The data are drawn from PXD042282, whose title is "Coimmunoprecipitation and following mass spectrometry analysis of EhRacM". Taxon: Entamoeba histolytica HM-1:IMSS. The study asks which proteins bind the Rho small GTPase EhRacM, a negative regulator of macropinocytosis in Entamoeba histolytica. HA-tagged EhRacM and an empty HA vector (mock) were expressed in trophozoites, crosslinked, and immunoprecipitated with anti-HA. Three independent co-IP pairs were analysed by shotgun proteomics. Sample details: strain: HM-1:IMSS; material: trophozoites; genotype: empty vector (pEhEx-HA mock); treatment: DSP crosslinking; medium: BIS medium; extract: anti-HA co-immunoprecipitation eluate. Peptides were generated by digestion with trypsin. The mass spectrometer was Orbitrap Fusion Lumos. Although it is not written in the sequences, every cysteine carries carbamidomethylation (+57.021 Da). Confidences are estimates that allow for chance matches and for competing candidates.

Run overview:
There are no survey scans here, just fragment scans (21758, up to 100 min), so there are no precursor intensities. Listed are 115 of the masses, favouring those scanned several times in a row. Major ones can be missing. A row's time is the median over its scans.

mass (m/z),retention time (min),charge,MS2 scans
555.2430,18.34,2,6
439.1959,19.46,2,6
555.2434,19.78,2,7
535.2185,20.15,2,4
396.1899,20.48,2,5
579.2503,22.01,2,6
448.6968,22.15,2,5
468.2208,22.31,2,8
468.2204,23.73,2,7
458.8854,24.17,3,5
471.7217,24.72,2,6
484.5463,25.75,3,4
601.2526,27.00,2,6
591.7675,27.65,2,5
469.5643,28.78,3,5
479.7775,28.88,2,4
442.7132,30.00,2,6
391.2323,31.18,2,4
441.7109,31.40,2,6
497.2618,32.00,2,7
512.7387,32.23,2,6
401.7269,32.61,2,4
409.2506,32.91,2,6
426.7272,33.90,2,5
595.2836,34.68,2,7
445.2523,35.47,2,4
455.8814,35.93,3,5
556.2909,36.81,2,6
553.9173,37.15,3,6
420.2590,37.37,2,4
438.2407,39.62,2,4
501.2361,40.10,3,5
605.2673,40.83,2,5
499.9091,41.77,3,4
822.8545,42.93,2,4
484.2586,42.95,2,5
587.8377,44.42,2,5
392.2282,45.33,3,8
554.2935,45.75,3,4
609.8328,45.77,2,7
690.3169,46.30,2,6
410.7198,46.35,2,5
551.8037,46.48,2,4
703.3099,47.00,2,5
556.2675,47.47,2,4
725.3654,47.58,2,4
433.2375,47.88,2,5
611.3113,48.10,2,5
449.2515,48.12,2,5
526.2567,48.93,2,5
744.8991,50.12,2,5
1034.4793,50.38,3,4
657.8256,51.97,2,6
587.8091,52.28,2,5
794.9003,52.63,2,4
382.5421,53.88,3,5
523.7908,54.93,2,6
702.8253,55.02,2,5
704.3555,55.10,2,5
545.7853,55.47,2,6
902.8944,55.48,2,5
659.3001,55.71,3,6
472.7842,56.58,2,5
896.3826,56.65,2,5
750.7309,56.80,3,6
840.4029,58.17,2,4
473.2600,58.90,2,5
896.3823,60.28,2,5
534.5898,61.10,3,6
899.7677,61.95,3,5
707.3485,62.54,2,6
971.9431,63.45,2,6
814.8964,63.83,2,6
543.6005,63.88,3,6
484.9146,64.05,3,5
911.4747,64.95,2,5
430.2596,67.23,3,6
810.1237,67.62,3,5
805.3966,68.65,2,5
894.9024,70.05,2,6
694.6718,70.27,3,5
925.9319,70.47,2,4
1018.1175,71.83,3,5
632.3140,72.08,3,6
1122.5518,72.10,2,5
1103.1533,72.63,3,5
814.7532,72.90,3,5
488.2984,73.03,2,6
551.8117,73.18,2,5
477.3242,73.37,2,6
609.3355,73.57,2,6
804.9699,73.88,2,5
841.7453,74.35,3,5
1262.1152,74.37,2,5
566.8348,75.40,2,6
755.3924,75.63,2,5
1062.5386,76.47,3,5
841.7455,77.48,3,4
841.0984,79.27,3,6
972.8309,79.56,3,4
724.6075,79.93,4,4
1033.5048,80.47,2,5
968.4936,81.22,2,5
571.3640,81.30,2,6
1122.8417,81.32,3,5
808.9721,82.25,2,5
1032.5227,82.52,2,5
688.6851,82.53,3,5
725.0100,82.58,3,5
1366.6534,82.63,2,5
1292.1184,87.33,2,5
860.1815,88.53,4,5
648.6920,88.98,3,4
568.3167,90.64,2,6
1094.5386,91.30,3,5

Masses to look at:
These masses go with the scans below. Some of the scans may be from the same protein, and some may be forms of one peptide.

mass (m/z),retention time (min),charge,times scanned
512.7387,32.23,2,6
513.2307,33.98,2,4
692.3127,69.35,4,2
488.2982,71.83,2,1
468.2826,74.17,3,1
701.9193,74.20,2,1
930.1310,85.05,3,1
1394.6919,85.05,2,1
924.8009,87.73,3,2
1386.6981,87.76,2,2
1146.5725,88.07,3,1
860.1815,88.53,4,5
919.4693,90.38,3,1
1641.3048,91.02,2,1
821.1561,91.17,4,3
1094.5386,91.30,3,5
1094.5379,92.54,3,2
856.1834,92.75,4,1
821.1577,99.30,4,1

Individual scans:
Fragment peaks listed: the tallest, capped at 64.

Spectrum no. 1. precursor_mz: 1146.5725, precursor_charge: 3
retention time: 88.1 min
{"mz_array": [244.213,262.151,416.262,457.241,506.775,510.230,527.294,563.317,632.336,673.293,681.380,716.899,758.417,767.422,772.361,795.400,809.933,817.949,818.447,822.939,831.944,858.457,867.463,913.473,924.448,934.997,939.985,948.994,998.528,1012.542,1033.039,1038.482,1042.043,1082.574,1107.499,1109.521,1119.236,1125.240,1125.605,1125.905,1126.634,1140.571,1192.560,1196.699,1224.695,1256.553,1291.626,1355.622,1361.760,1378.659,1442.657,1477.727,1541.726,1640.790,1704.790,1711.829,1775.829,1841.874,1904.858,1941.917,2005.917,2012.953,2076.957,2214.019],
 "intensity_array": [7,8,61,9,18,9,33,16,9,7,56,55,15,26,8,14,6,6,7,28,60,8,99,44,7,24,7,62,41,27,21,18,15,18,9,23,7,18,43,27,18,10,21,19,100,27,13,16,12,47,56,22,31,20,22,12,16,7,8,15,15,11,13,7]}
Peak assignments:
y(4) 416.26
y(6) +TD 632.34
y(7) +Y 795.40
y(8) +E 924.45
y(9) +N 1038.48
y(10) +A 1109.52
y(11) +M[+15.9949] 1256.55
y(12) +V 1355.62
y(13) +S 1442.66
y(14) +V 1541.73
y(15) +Y 1704.79
y(16) +A 1775.83
y(17) +E 1904.86
y(18) +T 2005.92
y(19) +A 2076.96
y(20) +H 2214.02
b(5) 527.29
b(9) 913.47
b(9)(2+) 457.24
b(10) +V 1012.54
b(10)(2+) 506.78
b(11)(2+) +L 563.32
b(12) +V 1224.70
b(13) +H 1361.76
b(13)(2+) 681.38
b(14)(2+) +A 716.90
b(15)(2+) +T 767.42
b(16)(2+) +E 831.94
b(17)(2+) +A 867.46
b(18)(2+) +Y 948.99
b(19)(2+) +V 998.53
b(20)(2+) +S 1042.04
y(11)-64 1192.56
y(12)-64 1291.63
y(13)-64 1378.66
y(14)-64 1477.73
y(15)-64 1640.79
y(16)-64 1711.83
y(18)-64 1941.92
y(19)-64 2012.95
b(15)-18(2+) 758.42
b(16)-18(2+) 822.94
b(17)-18(2+) 858.46
b(18)-18(2+) 939.99
b(20)-18(2+) 1033.04
b(21)-18(2+) 1082.57
a(12) 1196.70
prec-64(3+) 1125.24
prec-18(3+) 1140.57
Peptide call: RAIADTGLDVLVHATEAYVSVM[+15.9949]ANEYTDGLAR [very high]
From: Aldehyde-alcohol dehydrogenase 2 (ADH2, Q24803)

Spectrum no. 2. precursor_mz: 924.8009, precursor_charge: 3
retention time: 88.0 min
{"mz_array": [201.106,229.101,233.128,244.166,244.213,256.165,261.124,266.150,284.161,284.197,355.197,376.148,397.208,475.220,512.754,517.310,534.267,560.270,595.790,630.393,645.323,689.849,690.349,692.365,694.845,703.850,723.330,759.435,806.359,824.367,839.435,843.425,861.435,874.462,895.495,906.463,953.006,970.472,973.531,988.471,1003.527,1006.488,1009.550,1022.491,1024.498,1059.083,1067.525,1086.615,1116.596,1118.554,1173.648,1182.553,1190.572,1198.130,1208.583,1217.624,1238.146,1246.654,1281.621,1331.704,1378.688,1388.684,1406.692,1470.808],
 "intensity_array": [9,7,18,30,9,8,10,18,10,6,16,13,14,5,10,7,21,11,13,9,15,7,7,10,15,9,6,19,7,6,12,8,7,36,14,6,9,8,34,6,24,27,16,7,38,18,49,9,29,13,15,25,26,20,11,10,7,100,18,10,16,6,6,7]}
Peak assignments:
y(2) +PK 244.17
y(6) 692.37
y(7) +F 839.44
y(8) +M 970.47
y(9) +P 1067.53
y(9)(2+) 534.27
y(10) +D 1182.55
y(11) +V 1281.62
b(2) +YP 261.12
b(5) +LAD 560.27
b(6) +Y 723.33
b(9) +SLT 1024.50
b(11) +PS 1208.58
b(13) +VA 1378.69
y(9)-64 1003.53
y(10)-64 1118.55
y(11)-64 1217.62
b(9)-18 1006.49
b(11)-18 1190.57
a(2) 233.13
internal PSV-18 266.15
internal PSV 284.16
internal VAI 284.20
internal PSVA 355.20
internal PLAD 397.21
Peptide call: YPLADYSLTPSVAIVDPMFTM[+15.9949]SLPK [very high]
From: Aldehyde-alcohol dehydrogenase 2 (ADH2, Q24803)

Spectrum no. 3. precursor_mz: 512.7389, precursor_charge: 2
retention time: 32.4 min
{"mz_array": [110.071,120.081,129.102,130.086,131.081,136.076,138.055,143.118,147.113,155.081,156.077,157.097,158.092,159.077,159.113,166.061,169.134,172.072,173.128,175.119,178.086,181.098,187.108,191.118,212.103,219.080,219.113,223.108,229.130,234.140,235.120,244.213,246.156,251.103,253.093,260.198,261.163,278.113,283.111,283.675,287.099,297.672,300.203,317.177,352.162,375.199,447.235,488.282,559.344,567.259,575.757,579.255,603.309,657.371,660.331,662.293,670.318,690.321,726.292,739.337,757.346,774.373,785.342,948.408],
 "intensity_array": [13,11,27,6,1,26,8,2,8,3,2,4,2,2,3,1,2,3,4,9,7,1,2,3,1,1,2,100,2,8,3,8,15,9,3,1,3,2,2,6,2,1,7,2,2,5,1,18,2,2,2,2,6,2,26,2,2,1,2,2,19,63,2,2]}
Peak assignments:
y(1) +R 175.12
y(2) +A 246.16
y(3) +E 375.20
y(4) +L 488.28
y(5) +D 603.31
y(6) +G 660.33
y(7) +N 774.37
b(2) +SY 251.10
y(1)-17 158.09
y(2)-17 229.13
y(7)-17 757.35
a(2) 223.11
internal NG 172.07
internal YN 278.11
internal NGD 287.10
imm. Y 136.08
Peptide call: SYNGDLEAR [very high]
From: Aldehyde-alcohol dehydrogenase 2 (ADH2, Q24803)

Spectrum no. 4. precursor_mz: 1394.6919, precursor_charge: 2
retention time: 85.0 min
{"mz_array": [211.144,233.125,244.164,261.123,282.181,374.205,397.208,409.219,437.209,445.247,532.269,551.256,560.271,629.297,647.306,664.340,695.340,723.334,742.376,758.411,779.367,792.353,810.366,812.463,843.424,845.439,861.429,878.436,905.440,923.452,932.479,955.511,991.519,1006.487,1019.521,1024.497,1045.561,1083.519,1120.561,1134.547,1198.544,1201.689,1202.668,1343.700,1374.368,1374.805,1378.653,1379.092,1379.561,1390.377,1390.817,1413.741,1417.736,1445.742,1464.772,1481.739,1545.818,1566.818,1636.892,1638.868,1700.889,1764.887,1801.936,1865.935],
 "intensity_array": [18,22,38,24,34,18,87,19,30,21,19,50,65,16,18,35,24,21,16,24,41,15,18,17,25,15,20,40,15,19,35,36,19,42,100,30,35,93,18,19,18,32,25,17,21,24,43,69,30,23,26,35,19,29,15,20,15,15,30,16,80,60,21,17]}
Against scan 2, the neutral mass is about 15.99 Da heavier. Shared peaks include scan 2's b(2), b(5), b(6), b(9) and y(2). Moved by the same mass: that scan's y(9) to 1083.52, y(10) to 1198.54.
Peak assignments:
y(2) +PK 244.16
y(9) 1083.52
y(10) +D 1198.54
y(13) +AIV 1481.74
y(16) +PSV 1764.89
y(17) +T 1865.94
b(2) +YP 261.12
b(3) +L 374.21
b(4) +A 445.25
b(5) +D 560.27
b(6) +Y 723.33
b(7) +S 810.37
b(8) +L 923.45
b(9) +T 1024.50
y(9)-64 1019.52
y(10)-64 1134.55
y(13)-64 1417.74
y(16)-64 1700.89
y(17)-64 1801.94
b(7)-18 792.35
b(8)-18 905.44
b(9)-18 1006.49
a(2) 233.13
a(6) 695.34
internal PLA 282.18
internal PLAD 397.21
internal PLADYS 647.31
Peptide call: YPLADYSLTPSVAIVDPM[+15.9949]FTM[+15.9949]SLPK [very high]
From: Aldehyde-alcohol dehydrogenase 2 (ADH2, Q24803)

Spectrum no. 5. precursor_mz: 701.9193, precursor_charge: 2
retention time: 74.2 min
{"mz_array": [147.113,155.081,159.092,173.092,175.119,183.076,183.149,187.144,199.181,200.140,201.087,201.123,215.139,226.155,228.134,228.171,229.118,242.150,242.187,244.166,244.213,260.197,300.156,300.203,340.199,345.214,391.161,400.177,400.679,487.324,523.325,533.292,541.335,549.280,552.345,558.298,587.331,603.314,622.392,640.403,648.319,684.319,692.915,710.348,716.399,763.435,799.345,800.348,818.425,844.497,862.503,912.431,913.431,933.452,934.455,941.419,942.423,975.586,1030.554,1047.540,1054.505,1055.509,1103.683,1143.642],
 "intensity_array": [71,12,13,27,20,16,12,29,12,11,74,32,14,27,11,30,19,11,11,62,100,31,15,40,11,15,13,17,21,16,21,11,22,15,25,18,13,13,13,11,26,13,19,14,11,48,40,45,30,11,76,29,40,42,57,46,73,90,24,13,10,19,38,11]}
Peak assignments:
y(1) +K 147.11
y(2) +L 260.20
y(4) +NL 487.32
y(6) +FE 763.44
y(7) +V 862.50
y(8) +L 975.59
y(9) +K 1103.68
y(9)(2+) 552.35
b(2) +EA 201.09
b(3) +V 300.16
b(5) +KL 541.34
b(6) +V 640.40
b(9) +FEN 1030.55
b(10) +L 1143.64
y(2)-18 242.19
y(7)-18 844.50
b(2)-18 183.08
b(5)-18 523.33
b(6)-18 622.39
a(2) 173.09
prec-18(2+) 692.92
internal FEN 391.16
Peptide call: EAVKLVFENLLK [very high]
From: Aldehyde-alcohol dehydrogenase 2 (ADH2, Q24803)
Likely also present: AAPKDDLDDLLDGIDSTTPK [z=3] - y(2) 244.17, y(3) 345.21, y(5) 533.29, y(6) 648.32, y(8) 818.43, y(9) 933.45, b(9) 941.42, b(10) 1054.51

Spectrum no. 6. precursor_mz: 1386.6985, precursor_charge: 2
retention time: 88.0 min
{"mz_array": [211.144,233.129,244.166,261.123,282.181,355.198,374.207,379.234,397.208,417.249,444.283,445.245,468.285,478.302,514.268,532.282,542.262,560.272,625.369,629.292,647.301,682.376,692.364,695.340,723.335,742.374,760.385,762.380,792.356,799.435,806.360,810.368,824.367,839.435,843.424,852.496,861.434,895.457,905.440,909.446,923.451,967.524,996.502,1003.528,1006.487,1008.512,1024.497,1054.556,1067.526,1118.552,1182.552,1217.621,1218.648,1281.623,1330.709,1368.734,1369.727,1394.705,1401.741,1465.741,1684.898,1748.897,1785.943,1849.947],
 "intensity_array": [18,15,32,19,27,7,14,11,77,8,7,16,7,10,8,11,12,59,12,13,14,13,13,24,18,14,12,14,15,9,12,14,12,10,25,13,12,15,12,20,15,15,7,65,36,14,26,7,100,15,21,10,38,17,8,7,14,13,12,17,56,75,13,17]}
The same neutral mass as scan 2, in a different charge state and at about the same time. Recurring here: that scan's b(6), b(9), y(2), y(6), y(7), y(9), y(10) and y(11).
Peak assignments:
y(2) +PK 244.17
y(4) +SL 444.28
y(6) +TM[+15.9949] 692.36
y(7) +F 839.44
y(9) +PM 1067.53
y(10) +D 1182.55
y(11) +V 1281.62
y(12) +I 1394.71
y(13) +A 1465.74
y(16) +PSV 1748.90
y(17) +T 1849.95
b(2) +YP 261.12
b(3) +L 374.21
b(4) +A 445.25
b(5) +D 560.27
b(6) +Y 723.34
b(7) +S 810.37
b(8) +L 923.45
b(9) +T 1024.50
y(9)-64 1003.53
y(10)-64 1118.55
y(11)-64 1217.62
y(12)-64 1330.71
y(13)-64 1401.74
y(16)-64 1684.90
y(17)-64 1785.94
b(5)-18 542.26
b(7)-18 792.36
b(8)-18 905.44
b(9)-18 1006.49
a(2) 233.13
a(4) 417.25
a(6) 695.34
a(8) 895.46
a(9) 996.50
internal PL 211.14
internal PLA 282.18
internal PSVA 355.20
internal PLAD 397.21
internal PSVAI 468.29
internal PLADYS 647.30
Peptide call: YPLADYSLTPSVAIVDPMFTM[+15.9949]SLPK [very high]
From: Aldehyde-alcohol dehydrogenase 2 (ADH2, Q24803)

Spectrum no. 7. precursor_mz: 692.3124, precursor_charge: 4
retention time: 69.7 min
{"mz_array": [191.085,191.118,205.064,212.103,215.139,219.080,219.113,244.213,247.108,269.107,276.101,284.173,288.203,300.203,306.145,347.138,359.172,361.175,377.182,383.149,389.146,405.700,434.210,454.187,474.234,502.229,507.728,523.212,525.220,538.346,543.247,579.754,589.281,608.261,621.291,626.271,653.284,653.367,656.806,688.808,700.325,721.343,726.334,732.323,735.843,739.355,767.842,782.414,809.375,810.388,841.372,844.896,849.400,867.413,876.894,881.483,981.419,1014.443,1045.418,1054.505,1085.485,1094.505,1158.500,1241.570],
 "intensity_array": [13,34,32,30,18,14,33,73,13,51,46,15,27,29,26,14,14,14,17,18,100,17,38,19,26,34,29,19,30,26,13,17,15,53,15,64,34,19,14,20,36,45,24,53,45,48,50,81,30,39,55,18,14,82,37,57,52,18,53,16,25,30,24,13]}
Peak assignments:
y(2) +HK 284.17
y(9) 1045.42
y(9)(2+) 523.21
y(10) +L 1158.50
y(10)(2+) 579.75
y(11)(2+) +F 653.28
y(12)(2+) +A 688.81
y(13)(2+) +S 732.32
y(14)(2+) +A 767.84
y(15)(2+) +F 841.37
y(16)(2+) +A 876.89
b(2) +MH 269.11
b(3) +N 383.15
b(4) +A 454.19
b(5) +A 525.22
b(6) +T 626.27
b(7) +I 739.36
b(8) +A 810.39
b(8)(2+) 405.70
b(9) +G 867.41
b(9)(2+) 434.21
b(10) +M[+15.9949] 1014.44
b(10)(2+) 507.73
b(11) +A 1085.49
b(11)(2+) 543.25
b(6)-18 608.26
b(7)-18 721.34
b(7)-18(2+) 361.18
b(9)-18 849.40
internal M[+15.9949]A-28 191.09
internal AF-28 191.12
internal GM[+15.9949] 205.06
internal TI 215.14
internal M[+15.9949]A 219.08
internal AF 219.11
internal AGM[+15.9949] 276.10
internal FAS 306.15
internal AGM[+15.9949]A 347.14
internal AFAS 377.18
Peptide call: MHNAATIAGM[+15.9949]AFASAFLGM[+31.9898]DHSMAHK [low]; MHNAATIAGM[+15.9949]AFASAFLGMDHSM[+31.9898]AHK [very low]
Same sequence; the site is what is uncertain.
From: Aldehyde-alcohol dehydrogenase 2 (ADH2, Q24803)

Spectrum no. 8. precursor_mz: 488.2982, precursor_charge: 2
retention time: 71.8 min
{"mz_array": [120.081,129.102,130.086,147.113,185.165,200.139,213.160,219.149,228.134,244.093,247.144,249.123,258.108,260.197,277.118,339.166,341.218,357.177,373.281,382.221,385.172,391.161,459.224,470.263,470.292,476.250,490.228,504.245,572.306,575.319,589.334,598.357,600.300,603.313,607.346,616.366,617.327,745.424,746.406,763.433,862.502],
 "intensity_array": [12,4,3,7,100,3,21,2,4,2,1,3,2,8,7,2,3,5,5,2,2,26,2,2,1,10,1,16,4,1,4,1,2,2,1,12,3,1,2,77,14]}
Compared with scan 5, the neutral mass is about 427.24 Da lighter. Recurring here: that scan's y(1), y(2), y(6) and y(7). Shifted by that mass: scan 5's b(6) to 213.16 (b(2) here), b(9) to 603.31 (b(5) here).
Peak assignments:
y(1) +K 147.11
y(2) +L 260.20
y(3) +L 373.28
y(5) +EN 616.37
y(6) +F 763.43
y(6)(2+) 382.22
y(7) +V 862.50
b(2) +LV 213.16
b(5) +FEN 603.31
y(1)-18 129.10
y(1)-17 130.09
y(5)-18 598.36
y(6)-18 745.42
y(6)-17 746.41
a(2) 185.17
a(5) 575.32
internal NL-28 200.14
internal VF-28 219.15
internal NL 228.13
internal EN 244.09
internal VF 247.14
internal FE-28 249.12
internal FE 277.12
internal ENL-18 339.17
internal NLL 341.22
internal ENL 357.18
internal FEN 391.16
internal ENLL 470.26
internal VFEN 490.23
internal FENL 504.25
imm. F 120.08
Peptide call: LVFENLLK [very high]
From: Aldehyde-alcohol dehydrogenase 2 (ADH2, Q24803)

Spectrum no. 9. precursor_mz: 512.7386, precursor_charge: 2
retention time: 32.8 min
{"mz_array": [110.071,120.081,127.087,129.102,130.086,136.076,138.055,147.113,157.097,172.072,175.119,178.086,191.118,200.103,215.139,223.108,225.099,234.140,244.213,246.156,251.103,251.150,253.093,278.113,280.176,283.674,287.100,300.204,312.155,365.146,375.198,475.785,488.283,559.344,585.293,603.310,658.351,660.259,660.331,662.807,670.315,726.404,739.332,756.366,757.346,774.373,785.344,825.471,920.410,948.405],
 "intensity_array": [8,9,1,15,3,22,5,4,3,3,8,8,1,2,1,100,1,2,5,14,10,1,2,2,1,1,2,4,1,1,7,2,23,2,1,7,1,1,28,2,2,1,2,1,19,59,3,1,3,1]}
The same precursor as scan 3 and at about the same time. Shared peaks include scan 3's b(2), y(1), y(2), y(3), y(4), y(5), y(6) and y(7).
Peak assignments:
y(1) +R 175.12
y(2) +A 246.16
y(3) +E 375.20
y(4) +L 488.28
y(5) +D 603.31
y(6) +G 660.33
y(7) +N 774.37
b(2) +SY 251.10
b(3) +N 365.15
y(5)-18 585.29
y(7)-18 756.37
y(7)-17 757.35
y(8)-17 920.41
a(2) 223.11
internal NG 172.07
internal YN 278.11
internal NGD 287.10
imm. Y 136.08
Peptide call: SYNGDLEAR [very high]
From: Aldehyde-alcohol dehydrogenase 2 (ADH2, Q24803)

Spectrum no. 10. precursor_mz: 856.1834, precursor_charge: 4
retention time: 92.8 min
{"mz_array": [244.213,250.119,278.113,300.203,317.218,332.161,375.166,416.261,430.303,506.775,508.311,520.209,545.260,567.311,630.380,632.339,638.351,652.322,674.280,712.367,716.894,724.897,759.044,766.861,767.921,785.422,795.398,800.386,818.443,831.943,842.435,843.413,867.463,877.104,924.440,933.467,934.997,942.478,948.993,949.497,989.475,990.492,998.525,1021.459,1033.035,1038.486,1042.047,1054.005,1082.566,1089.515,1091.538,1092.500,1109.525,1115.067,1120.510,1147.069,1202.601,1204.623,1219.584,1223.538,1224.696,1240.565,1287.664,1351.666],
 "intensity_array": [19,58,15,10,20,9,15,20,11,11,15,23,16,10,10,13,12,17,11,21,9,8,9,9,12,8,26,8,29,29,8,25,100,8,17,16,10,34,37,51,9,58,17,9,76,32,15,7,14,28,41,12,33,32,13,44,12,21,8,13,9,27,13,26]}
Compared with scan 1, the neutral mass is about 15.99 Da lighter. Recurring here: scan 1's b(19)(2+), b(20)(2+), y(4), y(6), y(7), y(8), y(9) and y(10). Moved by the same mass: scan 1's y(11) to 1240.57.
Peak assignments:
y(4) 416.26
y(6) +TD 632.34
y(7) +Y 795.40
y(8) +E 924.44
y(9) +N 1038.49
y(10) +A 1109.53
y(11) +M 1240.57
b(10)(2+) 506.78
b(12) +LV 1224.70
b(14)(2+) +HA 716.89
b(16)(2+) +TE 831.94
b(17)(2+) +A 867.46
b(18)(2+) +Y 948.99
b(19)(2+) +V 998.53
b(20)(2+) +S 1042.05
y(9)-17 1021.46
y(10)-17 1092.50
y(11)-17 1223.54
b(20)-18(2+) 1033.04
b(21)-18(2+) 1082.57
b(18)(2+) iso1 949.50
Peptide call: RAIADTGLDVLVHATEAYVSVMANEYTDGLAR [high]
From: Aldehyde-alcohol dehydrogenase 2 (ADH2, Q24803)

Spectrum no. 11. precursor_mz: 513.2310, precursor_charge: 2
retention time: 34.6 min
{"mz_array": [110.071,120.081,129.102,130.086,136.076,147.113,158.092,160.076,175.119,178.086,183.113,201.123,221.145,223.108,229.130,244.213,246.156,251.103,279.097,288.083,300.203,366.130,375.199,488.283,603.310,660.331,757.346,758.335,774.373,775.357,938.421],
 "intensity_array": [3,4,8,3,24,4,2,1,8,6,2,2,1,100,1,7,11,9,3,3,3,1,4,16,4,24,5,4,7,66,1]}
Compared with scan 3, the neutral mass is about 0.98 Da heavier. Recurring here: that scan's b(2), y(1), y(2), y(3), y(4), y(5) and y(6). Moved by the same mass: scan 3's y(7) to 775.36.
Peak assignments:
y(1) +R 175.12
y(2) +A 246.16
y(3) +E 375.20
y(4) +L 488.28
y(5) +D 603.31
y(6) +G 660.33
y(7) +N[+0.9840] 775.36
y(8) +Y 938.42
b(2) +SY 251.10
b(3) +N[+0.9840] 366.13
y(1)-17 158.09
y(2)-17 229.13
y(7)-18 757.35
y(7)-17 758.34
a(2) 223.11
internal YN[+0.9840] 279.10
internal N[+0.9840]GD 288.08
imm. Y 136.08
Peptide call: SYN[+0.9840]GDLEAR [very high]
From: Aldehyde-alcohol dehydrogenase 2 (ADH2, Q24803)

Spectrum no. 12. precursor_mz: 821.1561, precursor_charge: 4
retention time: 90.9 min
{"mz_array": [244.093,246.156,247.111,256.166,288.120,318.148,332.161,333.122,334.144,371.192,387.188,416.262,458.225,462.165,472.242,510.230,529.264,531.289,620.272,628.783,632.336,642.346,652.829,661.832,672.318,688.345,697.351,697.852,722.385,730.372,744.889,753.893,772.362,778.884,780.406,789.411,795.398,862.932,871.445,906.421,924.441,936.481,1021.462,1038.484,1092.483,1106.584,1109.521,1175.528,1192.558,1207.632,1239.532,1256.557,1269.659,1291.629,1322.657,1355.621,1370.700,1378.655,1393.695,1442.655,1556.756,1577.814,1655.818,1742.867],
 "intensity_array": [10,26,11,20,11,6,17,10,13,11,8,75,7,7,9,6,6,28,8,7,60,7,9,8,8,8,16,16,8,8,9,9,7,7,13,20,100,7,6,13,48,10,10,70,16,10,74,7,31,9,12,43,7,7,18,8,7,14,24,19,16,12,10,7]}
Against scan 1, the neutral mass is about 156.10 Da lighter. Recurring here: that scan's y(6), y(7), y(8), y(9), y(10), y(11), y(12) and y(13). Moved by the same mass, divided by the ion's charge: that scan's b(5) to 371.19 (b(4) here), b(16)(2+) to 753.89 (b(15)(2+) here), b(17)(2+) to 789.41 (b(16)(2+) here).
Peak assignments:
y(2) +AR 246.16
y(4) +GL 416.26
y(5) +D 531.29
y(6) +T 632.34
y(7) +Y 795.40
y(8) +E 924.44
y(9) +N 1038.48
y(10) +A 1109.52
y(11) +M[+15.9949] 1256.56
y(11)(2+) 628.78
y(12) +V 1355.62
y(13) +S 1442.66
b(3) +AIA 256.17
b(4) +D 371.19
b(5) +T 472.24
b(6) +G 529.26
b(7) +L 642.35
b(15)(2+) 753.89
b(16) +A 1577.81
b(16)(2+) 789.41
y(9)-17 1021.46
y(11)-64 1192.56
y(11)-17 1239.53
y(11)-17(2+) 620.27
y(12)-64 1291.63
y(13)-64 1378.66
b(15)-18(2+) 744.89
b(16)-18(2+) 780.41
internal NE 244.09
internal VM[+15.9949] 247.11
internal ADT 288.12
internal VM[+15.9949]A 318.15
internal M[+15.9949]AN 333.12
internal SVM[+15.9949] 334.14
internal DTGL 387.19
internal M[+15.9949]ANE 462.17
Peptide call: AIADTGLDVLVHATEAYVSVM[+15.9949]ANEYTDGLAR [very high]
From: Aldehyde-alcohol dehydrogenase 2 (ADH2, Q24803)

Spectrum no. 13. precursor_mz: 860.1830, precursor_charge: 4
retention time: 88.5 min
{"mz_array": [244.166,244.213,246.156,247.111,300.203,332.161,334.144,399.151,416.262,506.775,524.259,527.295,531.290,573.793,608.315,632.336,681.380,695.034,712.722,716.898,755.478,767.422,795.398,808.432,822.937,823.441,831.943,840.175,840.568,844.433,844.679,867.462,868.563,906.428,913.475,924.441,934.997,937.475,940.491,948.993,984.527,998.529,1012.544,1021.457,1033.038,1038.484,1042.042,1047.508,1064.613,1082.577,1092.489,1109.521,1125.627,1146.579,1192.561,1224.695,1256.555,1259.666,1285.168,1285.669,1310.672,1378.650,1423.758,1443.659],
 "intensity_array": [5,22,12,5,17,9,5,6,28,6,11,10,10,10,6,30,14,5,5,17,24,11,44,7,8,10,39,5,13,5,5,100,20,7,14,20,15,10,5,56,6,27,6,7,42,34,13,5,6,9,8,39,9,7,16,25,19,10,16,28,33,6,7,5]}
The same neutral mass as scan 1, at another charge and at about the same time. Shared peaks include that scan's b(20)(2+), y(4), y(6), y(7), y(8), y(9), y(10) and y(11).
Peak assignments:
y(2) +AR 246.16
y(4) +GL 416.26
y(5) +D 531.29
y(6) +T 632.34
y(7) +Y 795.40
y(8) +E 924.44
y(9) +N 1038.48
y(10) +A 1109.52
y(11) +M[+15.9949] 1256.56
b(5) 527.30
b(9) 913.48
b(10) +V 1012.54
b(10)(2+) 506.78
b(11) +L 1125.63
b(12) +V 1224.70
b(13)(2+) +H 681.38
b(14)(2+) +A 716.90
b(15)(2+) +T 767.42
b(16)(2+) +E 831.94
b(17)(2+) +A 867.46
b(18)(2+) +Y 948.99
b(19)(2+) +V 998.53
b(20)(2+) +S 1042.04
b(20)(3+) 695.03
y(8)-18 906.43
y(9)-17 1021.46
y(10)-17 1092.49
y(11)-64 1192.56
b(16)-18(2+) 822.94
b(20)-18(2+) 1033.04
b(21)-18(2+) 1082.58
prec(3+) 1146.58
internal VM[+15.9949] 247.11
internal SVM[+15.9949] 334.14
b(16)-18(2+) iso1 823.44
Peptide call: RAIADTGLDVLVHATEAYVSVM[+15.9949]ANEYTDGLAR [very high]
From: Aldehyde-alcohol dehydrogenase 2 (ADH2, Q24803)

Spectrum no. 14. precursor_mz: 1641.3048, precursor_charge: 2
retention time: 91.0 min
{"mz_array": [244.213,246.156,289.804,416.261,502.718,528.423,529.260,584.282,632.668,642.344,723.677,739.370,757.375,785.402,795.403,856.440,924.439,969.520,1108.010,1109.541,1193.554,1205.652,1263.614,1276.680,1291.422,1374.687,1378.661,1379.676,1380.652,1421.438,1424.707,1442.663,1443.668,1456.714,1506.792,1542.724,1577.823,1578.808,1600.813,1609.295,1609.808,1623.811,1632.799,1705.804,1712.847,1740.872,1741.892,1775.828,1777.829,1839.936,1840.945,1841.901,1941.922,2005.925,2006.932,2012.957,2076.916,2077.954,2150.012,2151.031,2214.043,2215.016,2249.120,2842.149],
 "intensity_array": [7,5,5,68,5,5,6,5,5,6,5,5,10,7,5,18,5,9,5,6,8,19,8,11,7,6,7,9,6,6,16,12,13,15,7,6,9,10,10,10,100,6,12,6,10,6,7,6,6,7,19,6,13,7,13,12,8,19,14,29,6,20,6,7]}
The same neutral mass as scan 12, at another charge and at about the same time. Recurring here: scan 12's b(7), b(16), y(2), y(4), y(7), y(8), y(10) and y(13).
Peak assignments:
y(2) +AR 246.16
y(4) +GL 416.26
y(7) +YTD 795.40
y(8) +E 924.44
y(10) +AN 1109.54
y(13) +SVM[+15.9949] 1442.66
y(16) +AYV 1775.83
y(18) +TE 2005.93
y(19) +A 2076.92
y(20) +H 2214.04
b(6) 529.26
b(7) +L 642.34
b(8) +D 757.38
b(9) +V 856.44
b(10) +L 969.52
b(12) +VH 1205.65
b(13) +A 1276.68
b(15) +TE 1506.79
b(16) +A 1577.82
b(17) +Y 1740.87
b(18) +V 1839.94
y(13)-64 1378.66
y(18)-64 1941.92
y(19)-64 2012.96
y(20)-64 2150.01
b(8)-18 739.37
prec-64(2+) 1609.30
prec-17(2+) 1632.80
y(13)-64 iso1 1379.68
y(13) iso1 1443.67
y(18) iso1 2006.93
y(20)-64 iso1 2151.03
Peptide call: AIADTGLDVLVHATEAYVSVM[+15.9949]ANEYTDGLAR [very high]
From: Aldehyde-alcohol dehydrogenase 2 (ADH2, Q24803)

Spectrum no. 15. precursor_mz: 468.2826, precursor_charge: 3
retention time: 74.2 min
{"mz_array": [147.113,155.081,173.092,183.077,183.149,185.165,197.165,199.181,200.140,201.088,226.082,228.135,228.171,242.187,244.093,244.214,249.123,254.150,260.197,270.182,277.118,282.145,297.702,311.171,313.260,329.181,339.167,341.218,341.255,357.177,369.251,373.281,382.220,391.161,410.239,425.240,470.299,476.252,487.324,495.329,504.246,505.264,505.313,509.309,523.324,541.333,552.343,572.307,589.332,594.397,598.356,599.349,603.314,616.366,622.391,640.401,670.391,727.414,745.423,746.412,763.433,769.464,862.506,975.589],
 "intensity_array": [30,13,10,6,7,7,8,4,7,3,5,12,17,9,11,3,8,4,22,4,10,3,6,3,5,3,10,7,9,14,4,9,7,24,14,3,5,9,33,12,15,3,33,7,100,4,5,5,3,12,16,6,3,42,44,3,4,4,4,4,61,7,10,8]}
Same neutral mass as scan 5, at another charge and at about the same time. Shared peaks include scan 5's b(6), y(1), y(2), y(4), y(6), y(7), y(8) and y(9)(2+).
Peak assignments:
y(1) +K 147.11
y(2) +L 260.20
y(3) +L 373.28
y(4) +N 487.32
y(5) +E 616.37
y(6) +F 763.43
y(6)(2+) 382.22
y(7) +V 862.51
y(8) +L 975.59
y(9)(2+) +K 552.34
b(2) +EA 201.09
b(5) +VKL 541.33
b(6) +V 640.40
y(2)-18 242.19
y(4)-17 470.30
y(5)-18 598.36
y(6)-18 745.42
y(6)-17 746.41
b(2)-18 183.08
b(3)-18 282.15
b(4)-18 410.24
b(5)-18 523.32
b(6)-18 622.39
b(7)-18 769.46
a(2) 173.09
internal NL-28 200.14
internal EN-18 226.08
internal NL 228.14
internal VK 228.17
internal EN 244.09
internal FE-28 249.12
internal FE 277.12
internal ENL-18 339.17
internal NLL 341.22
internal VKL 341.26
internal ENL 357.18
internal FEN 391.16
internal FENL 504.25
Peptide call: EAVKLVFENLLK [very high]
From: Aldehyde-alcohol dehydrogenase 2 (ADH2, Q24803)

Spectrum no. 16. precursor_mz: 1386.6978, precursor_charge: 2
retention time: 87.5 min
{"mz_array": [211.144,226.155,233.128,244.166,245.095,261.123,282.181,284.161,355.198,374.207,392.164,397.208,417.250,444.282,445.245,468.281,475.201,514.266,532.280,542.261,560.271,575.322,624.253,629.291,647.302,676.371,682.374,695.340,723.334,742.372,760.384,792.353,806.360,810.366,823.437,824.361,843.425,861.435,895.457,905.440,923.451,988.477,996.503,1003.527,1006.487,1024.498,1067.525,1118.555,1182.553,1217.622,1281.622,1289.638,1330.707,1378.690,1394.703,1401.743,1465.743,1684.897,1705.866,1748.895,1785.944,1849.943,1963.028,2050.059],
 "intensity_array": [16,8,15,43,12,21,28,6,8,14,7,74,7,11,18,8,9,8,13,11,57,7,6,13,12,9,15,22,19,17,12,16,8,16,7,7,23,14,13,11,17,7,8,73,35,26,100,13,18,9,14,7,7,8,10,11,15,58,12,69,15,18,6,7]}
The same neutral mass as scan 2, in a different charge state and at about the same time. A modification may sit on another residue here, which would move the fragments between the two sites. The peaks in common include that scan's b(5), b(6), b(9), b(13), y(2), y(9), y(10) and y(11).
Peak assignments:
y(2) +PK 244.17
y(4) +SL 444.28
y(5) +M 575.32
y(6) +T 676.37
y(7) +F 823.44
y(9) +PM[+15.9949] 1067.53
y(10) +D 1182.55
y(11) +V 1281.62
y(12) +I 1394.70
y(13) +A 1465.74
y(16) +PSV 1748.90
y(17) +T 1849.94
y(18) +L 1963.03
y(19) +S 2050.06
b(2) +YP 261.12
b(3) +L 374.21
b(4) +A 445.25
b(5) +D 560.27
b(6) +Y 723.33
b(7) +S 810.37
b(8) +L 923.45
b(9) +T 1024.50
b(13) 1378.69
b(16) +IVD 1705.87
y(2)-18 226.16
y(9)-64 1003.53
y(10)-64 1118.56
y(11)-64 1217.62
y(12)-64 1330.71
y(13)-64 1401.74
y(16)-64 1684.90
y(17)-64 1785.94
b(5)-18 542.26
b(7)-18 792.35
b(8)-18 905.44
b(9)-18 1006.49
b(12)-18 1289.64
a(2) 233.13
a(4) 417.25
a(5) 532.28
a(6) 695.34
a(8) 895.46
a(9) 996.50
internal PL 211.14
internal PM[+15.9949] 245.10
internal PLA 282.18
internal PSV 284.16
internal PSVA 355.20
internal PM[+15.9949]F 392.16
internal PLAD 397.21
internal PSVAI 468.28
internal PM[+15.9949]FTM 624.25
internal PLADYS 647.30
Peptide call: YPLADYSLTPSVAIVDPM[+15.9949]FTMSLPK [very high]
From: Aldehyde-alcohol dehydrogenase 2 (ADH2, Q24803)

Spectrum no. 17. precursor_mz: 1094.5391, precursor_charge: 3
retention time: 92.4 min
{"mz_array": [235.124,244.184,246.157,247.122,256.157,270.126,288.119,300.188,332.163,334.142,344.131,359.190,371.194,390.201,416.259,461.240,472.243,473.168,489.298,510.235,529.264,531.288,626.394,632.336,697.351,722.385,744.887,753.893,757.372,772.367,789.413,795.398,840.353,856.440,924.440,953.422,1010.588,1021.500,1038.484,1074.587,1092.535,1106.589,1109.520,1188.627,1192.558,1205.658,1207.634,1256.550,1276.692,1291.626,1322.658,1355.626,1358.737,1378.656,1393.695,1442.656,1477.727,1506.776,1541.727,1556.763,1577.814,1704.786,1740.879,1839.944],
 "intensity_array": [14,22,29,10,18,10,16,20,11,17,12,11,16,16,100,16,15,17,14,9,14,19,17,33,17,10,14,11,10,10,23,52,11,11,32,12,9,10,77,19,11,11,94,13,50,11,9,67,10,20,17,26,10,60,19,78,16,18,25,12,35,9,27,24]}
Same neutral mass as scan 12, in a different charge state. Recurring here: that scan's y(6), y(7), y(8), y(9), y(10), y(11), y(12) and y(13).
Peak assignments:
y(2) +AR 246.16
y(4) +GL 416.26
y(5) +D 531.29
y(6) +T 632.34
y(7) +Y 795.40
y(8) +E 924.44
y(9) +N 1038.48
y(10) +A 1109.52
y(11) +M[+15.9949] 1256.55
y(12) +V 1355.63
y(13) +S 1442.66
y(14) +V 1541.73
y(15) +Y 1704.79
b(4) 371.19
b(5) +T 472.24
b(6) +G 529.26
b(8) +LD 757.37
b(9) +V 856.44
b(12) +LVH 1205.66
b(13) +A 1276.69
b(15) +TE 1506.78
b(15)(2+) 753.89
b(16) +A 1577.81
b(16)(2+) 789.41
b(17) +Y 1740.88
b(18) +V 1839.94
y(11)-64 1192.56
y(12)-64 1291.63
y(13)-64 1378.66
y(14)-64 1477.73
b(15)-18(2+) 744.89
internal ADT 288.12
internal SVM[+15.9949] 334.14
Peptide call: AIADTGLDVLVHATEAYVSVM[+15.9949]ANEYTDGLAR [very high]
From: Aldehyde-alcohol dehydrogenase 2 (ADH2, Q24803)

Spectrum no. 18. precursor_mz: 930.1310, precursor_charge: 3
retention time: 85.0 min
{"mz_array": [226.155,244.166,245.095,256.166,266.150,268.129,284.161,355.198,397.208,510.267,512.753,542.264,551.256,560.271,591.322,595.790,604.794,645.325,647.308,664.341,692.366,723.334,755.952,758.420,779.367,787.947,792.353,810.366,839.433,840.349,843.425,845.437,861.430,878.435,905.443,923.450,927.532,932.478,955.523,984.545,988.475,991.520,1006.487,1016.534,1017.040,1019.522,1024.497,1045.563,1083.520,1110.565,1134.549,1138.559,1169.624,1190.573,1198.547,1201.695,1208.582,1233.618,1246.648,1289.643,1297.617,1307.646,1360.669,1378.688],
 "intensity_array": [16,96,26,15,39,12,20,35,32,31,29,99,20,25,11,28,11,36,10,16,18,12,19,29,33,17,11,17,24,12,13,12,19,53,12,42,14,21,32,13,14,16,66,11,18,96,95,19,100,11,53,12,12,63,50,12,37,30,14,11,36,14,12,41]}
The same neutral mass as scan 4, at another charge and at about the same time. Recurring here: that scan's b(5), b(6), b(7), b(8), b(9), y(2), y(9) and y(10).
Peak assignments:
y(2) +PK 244.17
y(5) +M[+15.9949]SL 591.32
y(6) +T 692.37
y(7) +F 839.43
y(9) +PM[+15.9949] 1083.52
y(9)(2+) 542.26
y(10) +D 1198.55
y(11) +V 1297.62
y(23)(3+) 843.43
b(5) 560.27
b(6) +Y 723.33
b(7) +S 810.37
b(8) +L 923.45
b(9) +T 1024.50
b(11) +PS 1208.58
b(12) +V 1307.65
b(13) +A 1378.69
y(2)-18 226.16
y(9)-64 1019.52
y(9)-64(2+) 510.27
y(10)-64 1134.55
y(11)-64 1233.62
b(7)-18 792.35
b(8)-18 905.44
b(9)-18 1006.49
b(11)-18 1190.57
b(12)-18 1289.64
b(13)-18 1360.67
internal PM[+15.9949] 245.10
internal PSV-18 266.15
internal PSV 284.16
internal PSVA 355.20
internal PLAD 397.21
Peptide call: YPLADYSLTPSVAIVDPM[+15.9949]FTM[+15.9949]SLPK [moderate]; PYLADYSLTPSVAIVDPM[+15.9949]FTM[+15.9949]SLPK [very low]
The order of two neighbouring residues is in doubt.
From: Aldehyde-alcohol dehydrogenase 2 (ADH2, Q24803), if the peptide is right

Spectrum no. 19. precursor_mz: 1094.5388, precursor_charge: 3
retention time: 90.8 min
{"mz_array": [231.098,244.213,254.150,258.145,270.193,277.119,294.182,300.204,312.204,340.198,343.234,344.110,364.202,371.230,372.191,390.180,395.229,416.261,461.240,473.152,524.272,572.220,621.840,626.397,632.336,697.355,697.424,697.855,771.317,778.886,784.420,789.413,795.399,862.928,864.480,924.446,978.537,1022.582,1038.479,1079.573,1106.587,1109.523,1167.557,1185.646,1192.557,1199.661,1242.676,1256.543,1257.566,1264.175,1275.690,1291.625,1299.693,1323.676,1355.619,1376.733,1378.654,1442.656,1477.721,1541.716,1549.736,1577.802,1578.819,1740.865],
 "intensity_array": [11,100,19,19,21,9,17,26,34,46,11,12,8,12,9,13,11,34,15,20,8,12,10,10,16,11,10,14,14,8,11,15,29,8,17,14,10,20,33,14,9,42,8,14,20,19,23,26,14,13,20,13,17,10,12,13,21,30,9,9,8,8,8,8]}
The same neutral mass as scan 14, in a different charge state and at about the same time. Shared peaks include that scan's b(16), b(17), y(4), y(7), y(8), y(10) and y(13).
Peak assignments:
y(4) 416.26
y(6) +TD 632.34
y(7) +Y 795.40
y(8) +E 924.45
y(9) +N 1038.48
y(10) +A 1109.52
y(11) +M[+15.9949] 1256.54
y(12) +V 1355.62
y(13) +S 1442.66
y(14) +V 1541.72
b(16) 1577.80
b(16)(2+) 789.41
b(17) +Y 1740.87
y(11)-64 1192.56
y(12)-64 1291.63
y(13)-64 1378.65
y(14)-64 1477.72
Peptide call: AIADTGLDVLVHATEAYVSVM[+15.9949]ANEYTDGLAR [high]
From: Aldehyde-alcohol dehydrogenase 2 (ADH2, Q24803)

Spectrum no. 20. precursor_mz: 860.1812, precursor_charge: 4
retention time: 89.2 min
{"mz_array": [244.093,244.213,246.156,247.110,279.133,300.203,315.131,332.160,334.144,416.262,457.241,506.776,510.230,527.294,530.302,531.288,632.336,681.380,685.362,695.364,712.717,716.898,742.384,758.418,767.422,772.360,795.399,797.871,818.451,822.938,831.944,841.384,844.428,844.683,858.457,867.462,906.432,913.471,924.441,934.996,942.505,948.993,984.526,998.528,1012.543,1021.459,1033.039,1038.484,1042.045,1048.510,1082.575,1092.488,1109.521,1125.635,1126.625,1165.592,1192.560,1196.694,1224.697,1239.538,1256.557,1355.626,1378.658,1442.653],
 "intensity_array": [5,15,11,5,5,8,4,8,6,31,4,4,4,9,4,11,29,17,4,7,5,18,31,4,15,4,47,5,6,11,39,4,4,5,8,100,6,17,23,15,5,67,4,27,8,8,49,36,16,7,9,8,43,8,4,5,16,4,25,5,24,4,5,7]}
Same neutral mass as scan 1, in a different charge state. Shared peaks include that scan's y(6), y(7), y(8), y(9), y(10), y(11), y(12) and y(13).
Peak assignments:
y(2) +AR 246.16
y(4) +GL 416.26
y(5) +D 531.29
y(6) +T 632.34
y(7) +Y 795.40
y(8) +E 924.44
y(9) +N 1038.48
y(10) +A 1109.52
y(11) +M[+15.9949] 1256.56
y(12) +V 1355.63
y(13) +S 1442.65
b(5) 527.29
b(7) +TG 685.36
b(9) +LD 913.47
b(9)(2+) 457.24
b(10) +V 1012.54
b(10)(2+) 506.78
b(11) +L 1125.64
b(12) +V 1224.70
b(13)(2+) +H 681.38
b(14)(2+) +A 716.90
b(15)(2+) +T 767.42
b(16)(2+) +E 831.94
b(17)(2+) +A 867.46
b(18)(2+) +Y 948.99
b(19)(2+) +V 998.53
b(20)(2+) +S 1042.05
y(8)-18 906.43
y(9)-17 1021.46
y(10)-17 1092.49
y(11)-64 1192.56
y(11)-17 1239.54
y(13)-64 1378.66
b(15)-18(2+) 758.42
b(16)-18(2+) 822.94
b(17)-18(2+) 858.46
b(20)-18(2+) 1033.04
b(21)-18(2+) 1082.58
a(12) 1196.69
internal NE 244.09
internal VM[+15.9949] 247.11
internal ANE 315.13
internal SVM[+15.9949] 334.14
Peptide call: RAIADTGLDVLVHATEAYVSVM[+15.9949]ANEYTDGLAR [very high]
From: Aldehyde-alcohol dehydrogenase 2 (ADH2, Q24803)

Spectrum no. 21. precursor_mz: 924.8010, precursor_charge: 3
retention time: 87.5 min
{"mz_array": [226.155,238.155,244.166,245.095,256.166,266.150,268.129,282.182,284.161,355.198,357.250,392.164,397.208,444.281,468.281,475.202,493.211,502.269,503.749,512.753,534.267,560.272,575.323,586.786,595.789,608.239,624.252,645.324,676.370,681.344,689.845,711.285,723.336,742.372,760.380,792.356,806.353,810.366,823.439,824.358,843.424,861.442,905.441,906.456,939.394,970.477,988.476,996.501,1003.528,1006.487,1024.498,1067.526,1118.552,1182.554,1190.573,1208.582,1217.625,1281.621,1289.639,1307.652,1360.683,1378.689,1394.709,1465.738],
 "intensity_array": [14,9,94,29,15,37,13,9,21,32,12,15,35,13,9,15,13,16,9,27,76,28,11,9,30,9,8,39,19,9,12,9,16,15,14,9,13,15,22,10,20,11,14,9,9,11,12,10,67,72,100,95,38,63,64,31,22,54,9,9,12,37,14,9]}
Same neutral mass as scan 16, at another charge and at about the same time. Recurring here: that scan's y(5), y(6), y(7), y(9), y(10), y(11), y(12) and y(13).
Peak assignments:
y(2) +PK 244.17
y(3) +L 357.25
y(4) +S 444.28
y(5) +M 575.32
y(6) +T 676.37
y(7) +F 823.44
y(8) +M[+15.9949] 970.48
y(9) +P 1067.53
y(9)(2+) 534.27
y(10) +D 1182.55
y(11) +V 1281.62
y(12) +I 1394.71
y(13) +A 1465.74
b(5) 560.27
b(6) +Y 723.34
b(7) +S 810.37
b(9) +LT 1024.50
b(11) +PS 1208.58
b(12) +V 1307.65
b(13) +A 1378.69
y(2)-18 226.16
y(9)-64 1003.53
y(9)-64(2+) 502.27
y(10)-64 1118.55
y(11)-64 1217.63
b(7)-18 792.36
b(8)-18 905.44
b(9)-18 1006.49
b(11)-18 1190.57
b(12)-18 1289.64
b(13)-18 1360.68
a(9) 996.50
internal PM[+15.9949] 245.10
internal PSV-18 266.15
internal PLA 282.18
internal PSV 284.16
internal PSVA 355.20
internal PM[+15.9949]F 392.16
internal PLAD 397.21
internal PSVAI 468.28
internal PM[+15.9949]FT 493.21
internal PM[+15.9949]FTM 624.25
internal PM[+15.9949]FTMS 711.29
Peptide call: YPLADYSLTPSVAIVDPM[+15.9949]FTMSLPK [high]
From: Aldehyde-alcohol dehydrogenase 2 (ADH2, Q24803)

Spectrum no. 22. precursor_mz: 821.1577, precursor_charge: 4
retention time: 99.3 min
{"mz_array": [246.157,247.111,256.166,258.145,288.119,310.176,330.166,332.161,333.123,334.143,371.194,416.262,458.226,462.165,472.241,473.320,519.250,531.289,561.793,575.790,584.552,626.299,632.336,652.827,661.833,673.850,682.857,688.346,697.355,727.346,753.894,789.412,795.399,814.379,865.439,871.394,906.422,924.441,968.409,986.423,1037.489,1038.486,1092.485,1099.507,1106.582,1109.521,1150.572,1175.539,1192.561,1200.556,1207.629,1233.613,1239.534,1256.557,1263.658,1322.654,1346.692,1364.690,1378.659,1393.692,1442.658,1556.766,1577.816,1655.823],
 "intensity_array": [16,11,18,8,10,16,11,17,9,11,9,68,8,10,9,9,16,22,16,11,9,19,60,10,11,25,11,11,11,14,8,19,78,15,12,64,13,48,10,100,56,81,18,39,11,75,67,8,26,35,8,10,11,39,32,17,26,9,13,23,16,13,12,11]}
The same neutral mass as scan 17, at another charge, but 7 min later. Recurring here: scan 17's y(5), y(6), y(7), y(8), y(9), y(10), y(11) and y(13).
Peak assignments:
y(2) +AR 246.16
y(4) +GL 416.26
y(5) +D 531.29
y(6) +T 632.34
y(7) +Y 795.40
y(8) +E 924.44
y(9) +N 1038.49
y(10) +A 1109.52
y(11) +M[+15.9949] 1256.56
y(13) +SV 1442.66
b(3) +AIA 256.17
b(4) +D 371.19
b(5) +T 472.24
b(15)(2+) 753.89
b(16) +A 1577.82
b(16)(2+) 789.41
y(11)-64 1192.56
y(11)-17 1239.53
y(13)-64 1378.66
internal VM[+15.9949] 247.11
internal ADT 288.12
internal M[+15.9949]AN 333.12
internal SVM[+15.9949] 334.14
internal M[+15.9949]ANE 462.17
Peptide call: AIADTGLDVLVHATEAYVSVM[+15.9949]ANEYTDGLAR [very high]
From: Aldehyde-alcohol dehydrogenase 2 (ADH2, Q24803)

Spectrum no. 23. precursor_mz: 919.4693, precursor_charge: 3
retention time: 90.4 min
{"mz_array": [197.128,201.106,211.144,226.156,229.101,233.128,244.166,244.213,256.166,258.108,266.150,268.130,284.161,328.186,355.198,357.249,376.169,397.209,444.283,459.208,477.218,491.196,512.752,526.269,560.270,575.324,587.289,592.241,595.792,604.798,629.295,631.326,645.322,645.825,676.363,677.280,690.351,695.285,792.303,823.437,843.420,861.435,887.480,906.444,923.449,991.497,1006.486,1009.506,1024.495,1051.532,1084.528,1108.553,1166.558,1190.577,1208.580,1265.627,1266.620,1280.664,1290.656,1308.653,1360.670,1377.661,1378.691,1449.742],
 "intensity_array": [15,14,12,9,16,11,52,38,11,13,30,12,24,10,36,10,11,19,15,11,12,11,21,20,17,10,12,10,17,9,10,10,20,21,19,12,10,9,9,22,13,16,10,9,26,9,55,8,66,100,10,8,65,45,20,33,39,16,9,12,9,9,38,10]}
Against scan 2, this peptide measures about 15.99 Da lighter. Recurring here: scan 2's b(5), b(9), b(11), b(13) and y(2). Shifted by that mass, divided by the ion's charge: that scan's y(6) to 676.36, y(7) to 823.44, y(9) to 1051.53, y(9)(2+) to 526.27, y(10) to 1166.56.
Peak assignments:
y(2) +PK 244.17
y(3) +L 357.25
y(4) +S 444.28
y(5) +M 575.32
y(6) +T 676.36
y(7) +F 823.44
y(9) +PM 1051.53
y(9)(2+) 526.27
y(10) +D 1166.56
y(11) +V 1265.63
y(13) +AI 1449.74
b(5) 560.27
b(8) +YSL 923.45
b(9) +T 1024.50
b(11) +PS 1208.58
b(13) +VA 1378.69
y(2)-18 226.16
b(9)-18 1006.49
b(11)-18 1190.58
b(13)-18 1360.67
a(2) 233.13
internal PM-28 201.11
internal PL 211.14
internal PM 229.10
internal PSV-18 266.15
internal PSV 284.16
internal IVD 328.19
internal PSVA 355.20
internal PMF 376.17
internal PLAD 397.21
internal PMFT 477.22
internal DPMF 491.20
internal PMFTMS 695.29
y(11) iso1 1266.62
Peptide call: YPLADYSLTPSVAIVDPMFTMSLPK [very high]
From: Aldehyde-alcohol dehydrogenase 2 (ADH2, Q24803)

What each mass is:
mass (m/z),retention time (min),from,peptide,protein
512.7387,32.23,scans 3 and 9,SYNGDLEAR,ADH2
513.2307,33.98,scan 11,SYN[+0.9840]GDLEAR,ADH2
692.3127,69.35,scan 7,MHNAATIAGM[+15.9949]AFASAFLGM[+31.9898]DHSMAHK (site uncertain),ADH2
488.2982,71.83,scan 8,LVFENLLK,ADH2
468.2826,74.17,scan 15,EAVKLVFENLLK,ADH2
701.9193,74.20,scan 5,EAVKLVFENLLK,ADH2
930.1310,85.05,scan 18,YPLADYSLTPSVAIVDPM[+15.9949]FTM[+15.9949]SLPK (uncertain),"ADH2, if the peptide is right"
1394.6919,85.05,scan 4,YPLADYSLTPSVAIVDPM[+15.9949]FTM[+15.9949]SLPK,ADH2
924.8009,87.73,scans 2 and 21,YPLADYSLTPSVAIVDPMFTM[+15.9949]SLPK,ADH2
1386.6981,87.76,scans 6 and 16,YPLADYSLTPSVAIVDPMFTM[+15.9949]SLPK,ADH2
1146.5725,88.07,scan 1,RAIADTGLDVLVHATEAYVSVM[+15.9949]ANEYTDGLAR,ADH2
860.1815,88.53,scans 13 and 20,RAIADTGLDVLVHATEAYVSVM[+15.9949]ANEYTDGLAR,ADH2
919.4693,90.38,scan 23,YPLADYSLTPSVAIVDPMFTMSLPK,ADH2
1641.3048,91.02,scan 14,AIADTGLDVLVHATEAYVSVM[+15.9949]ANEYTDGLAR,ADH2
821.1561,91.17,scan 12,AIADTGLDVLVHATEAYVSVM[+15.9949]ANEYTDGLAR,ADH2
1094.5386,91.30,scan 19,AIADTGLDVLVHATEAYVSVM[+15.9949]ANEYTDGLAR,ADH2
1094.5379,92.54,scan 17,AIADTGLDVLVHATEAYVSVM[+15.9949]ANEYTDGLAR,ADH2
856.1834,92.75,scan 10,RAIADTGLDVLVHATEAYVSVMANEYTDGLAR,ADH2
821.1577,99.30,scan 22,AIADTGLDVLVHATEAYVSVM[+15.9949]ANEYTDGLAR,ADH2

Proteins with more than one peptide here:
- Scans 1, 2, 3, 4, 5, 6, 7, 8, 9, 10, 11, 12, 13, 14, 15, 16, 17, 19, 20, 21, 22 and 23: 7 peptides of Aldehyde-alcohol dehydrogenase 2 (ADH2, Q24803). These scans cover residues 630-707 and 710-735 of its 870 residues. Scan 18 may belong here too.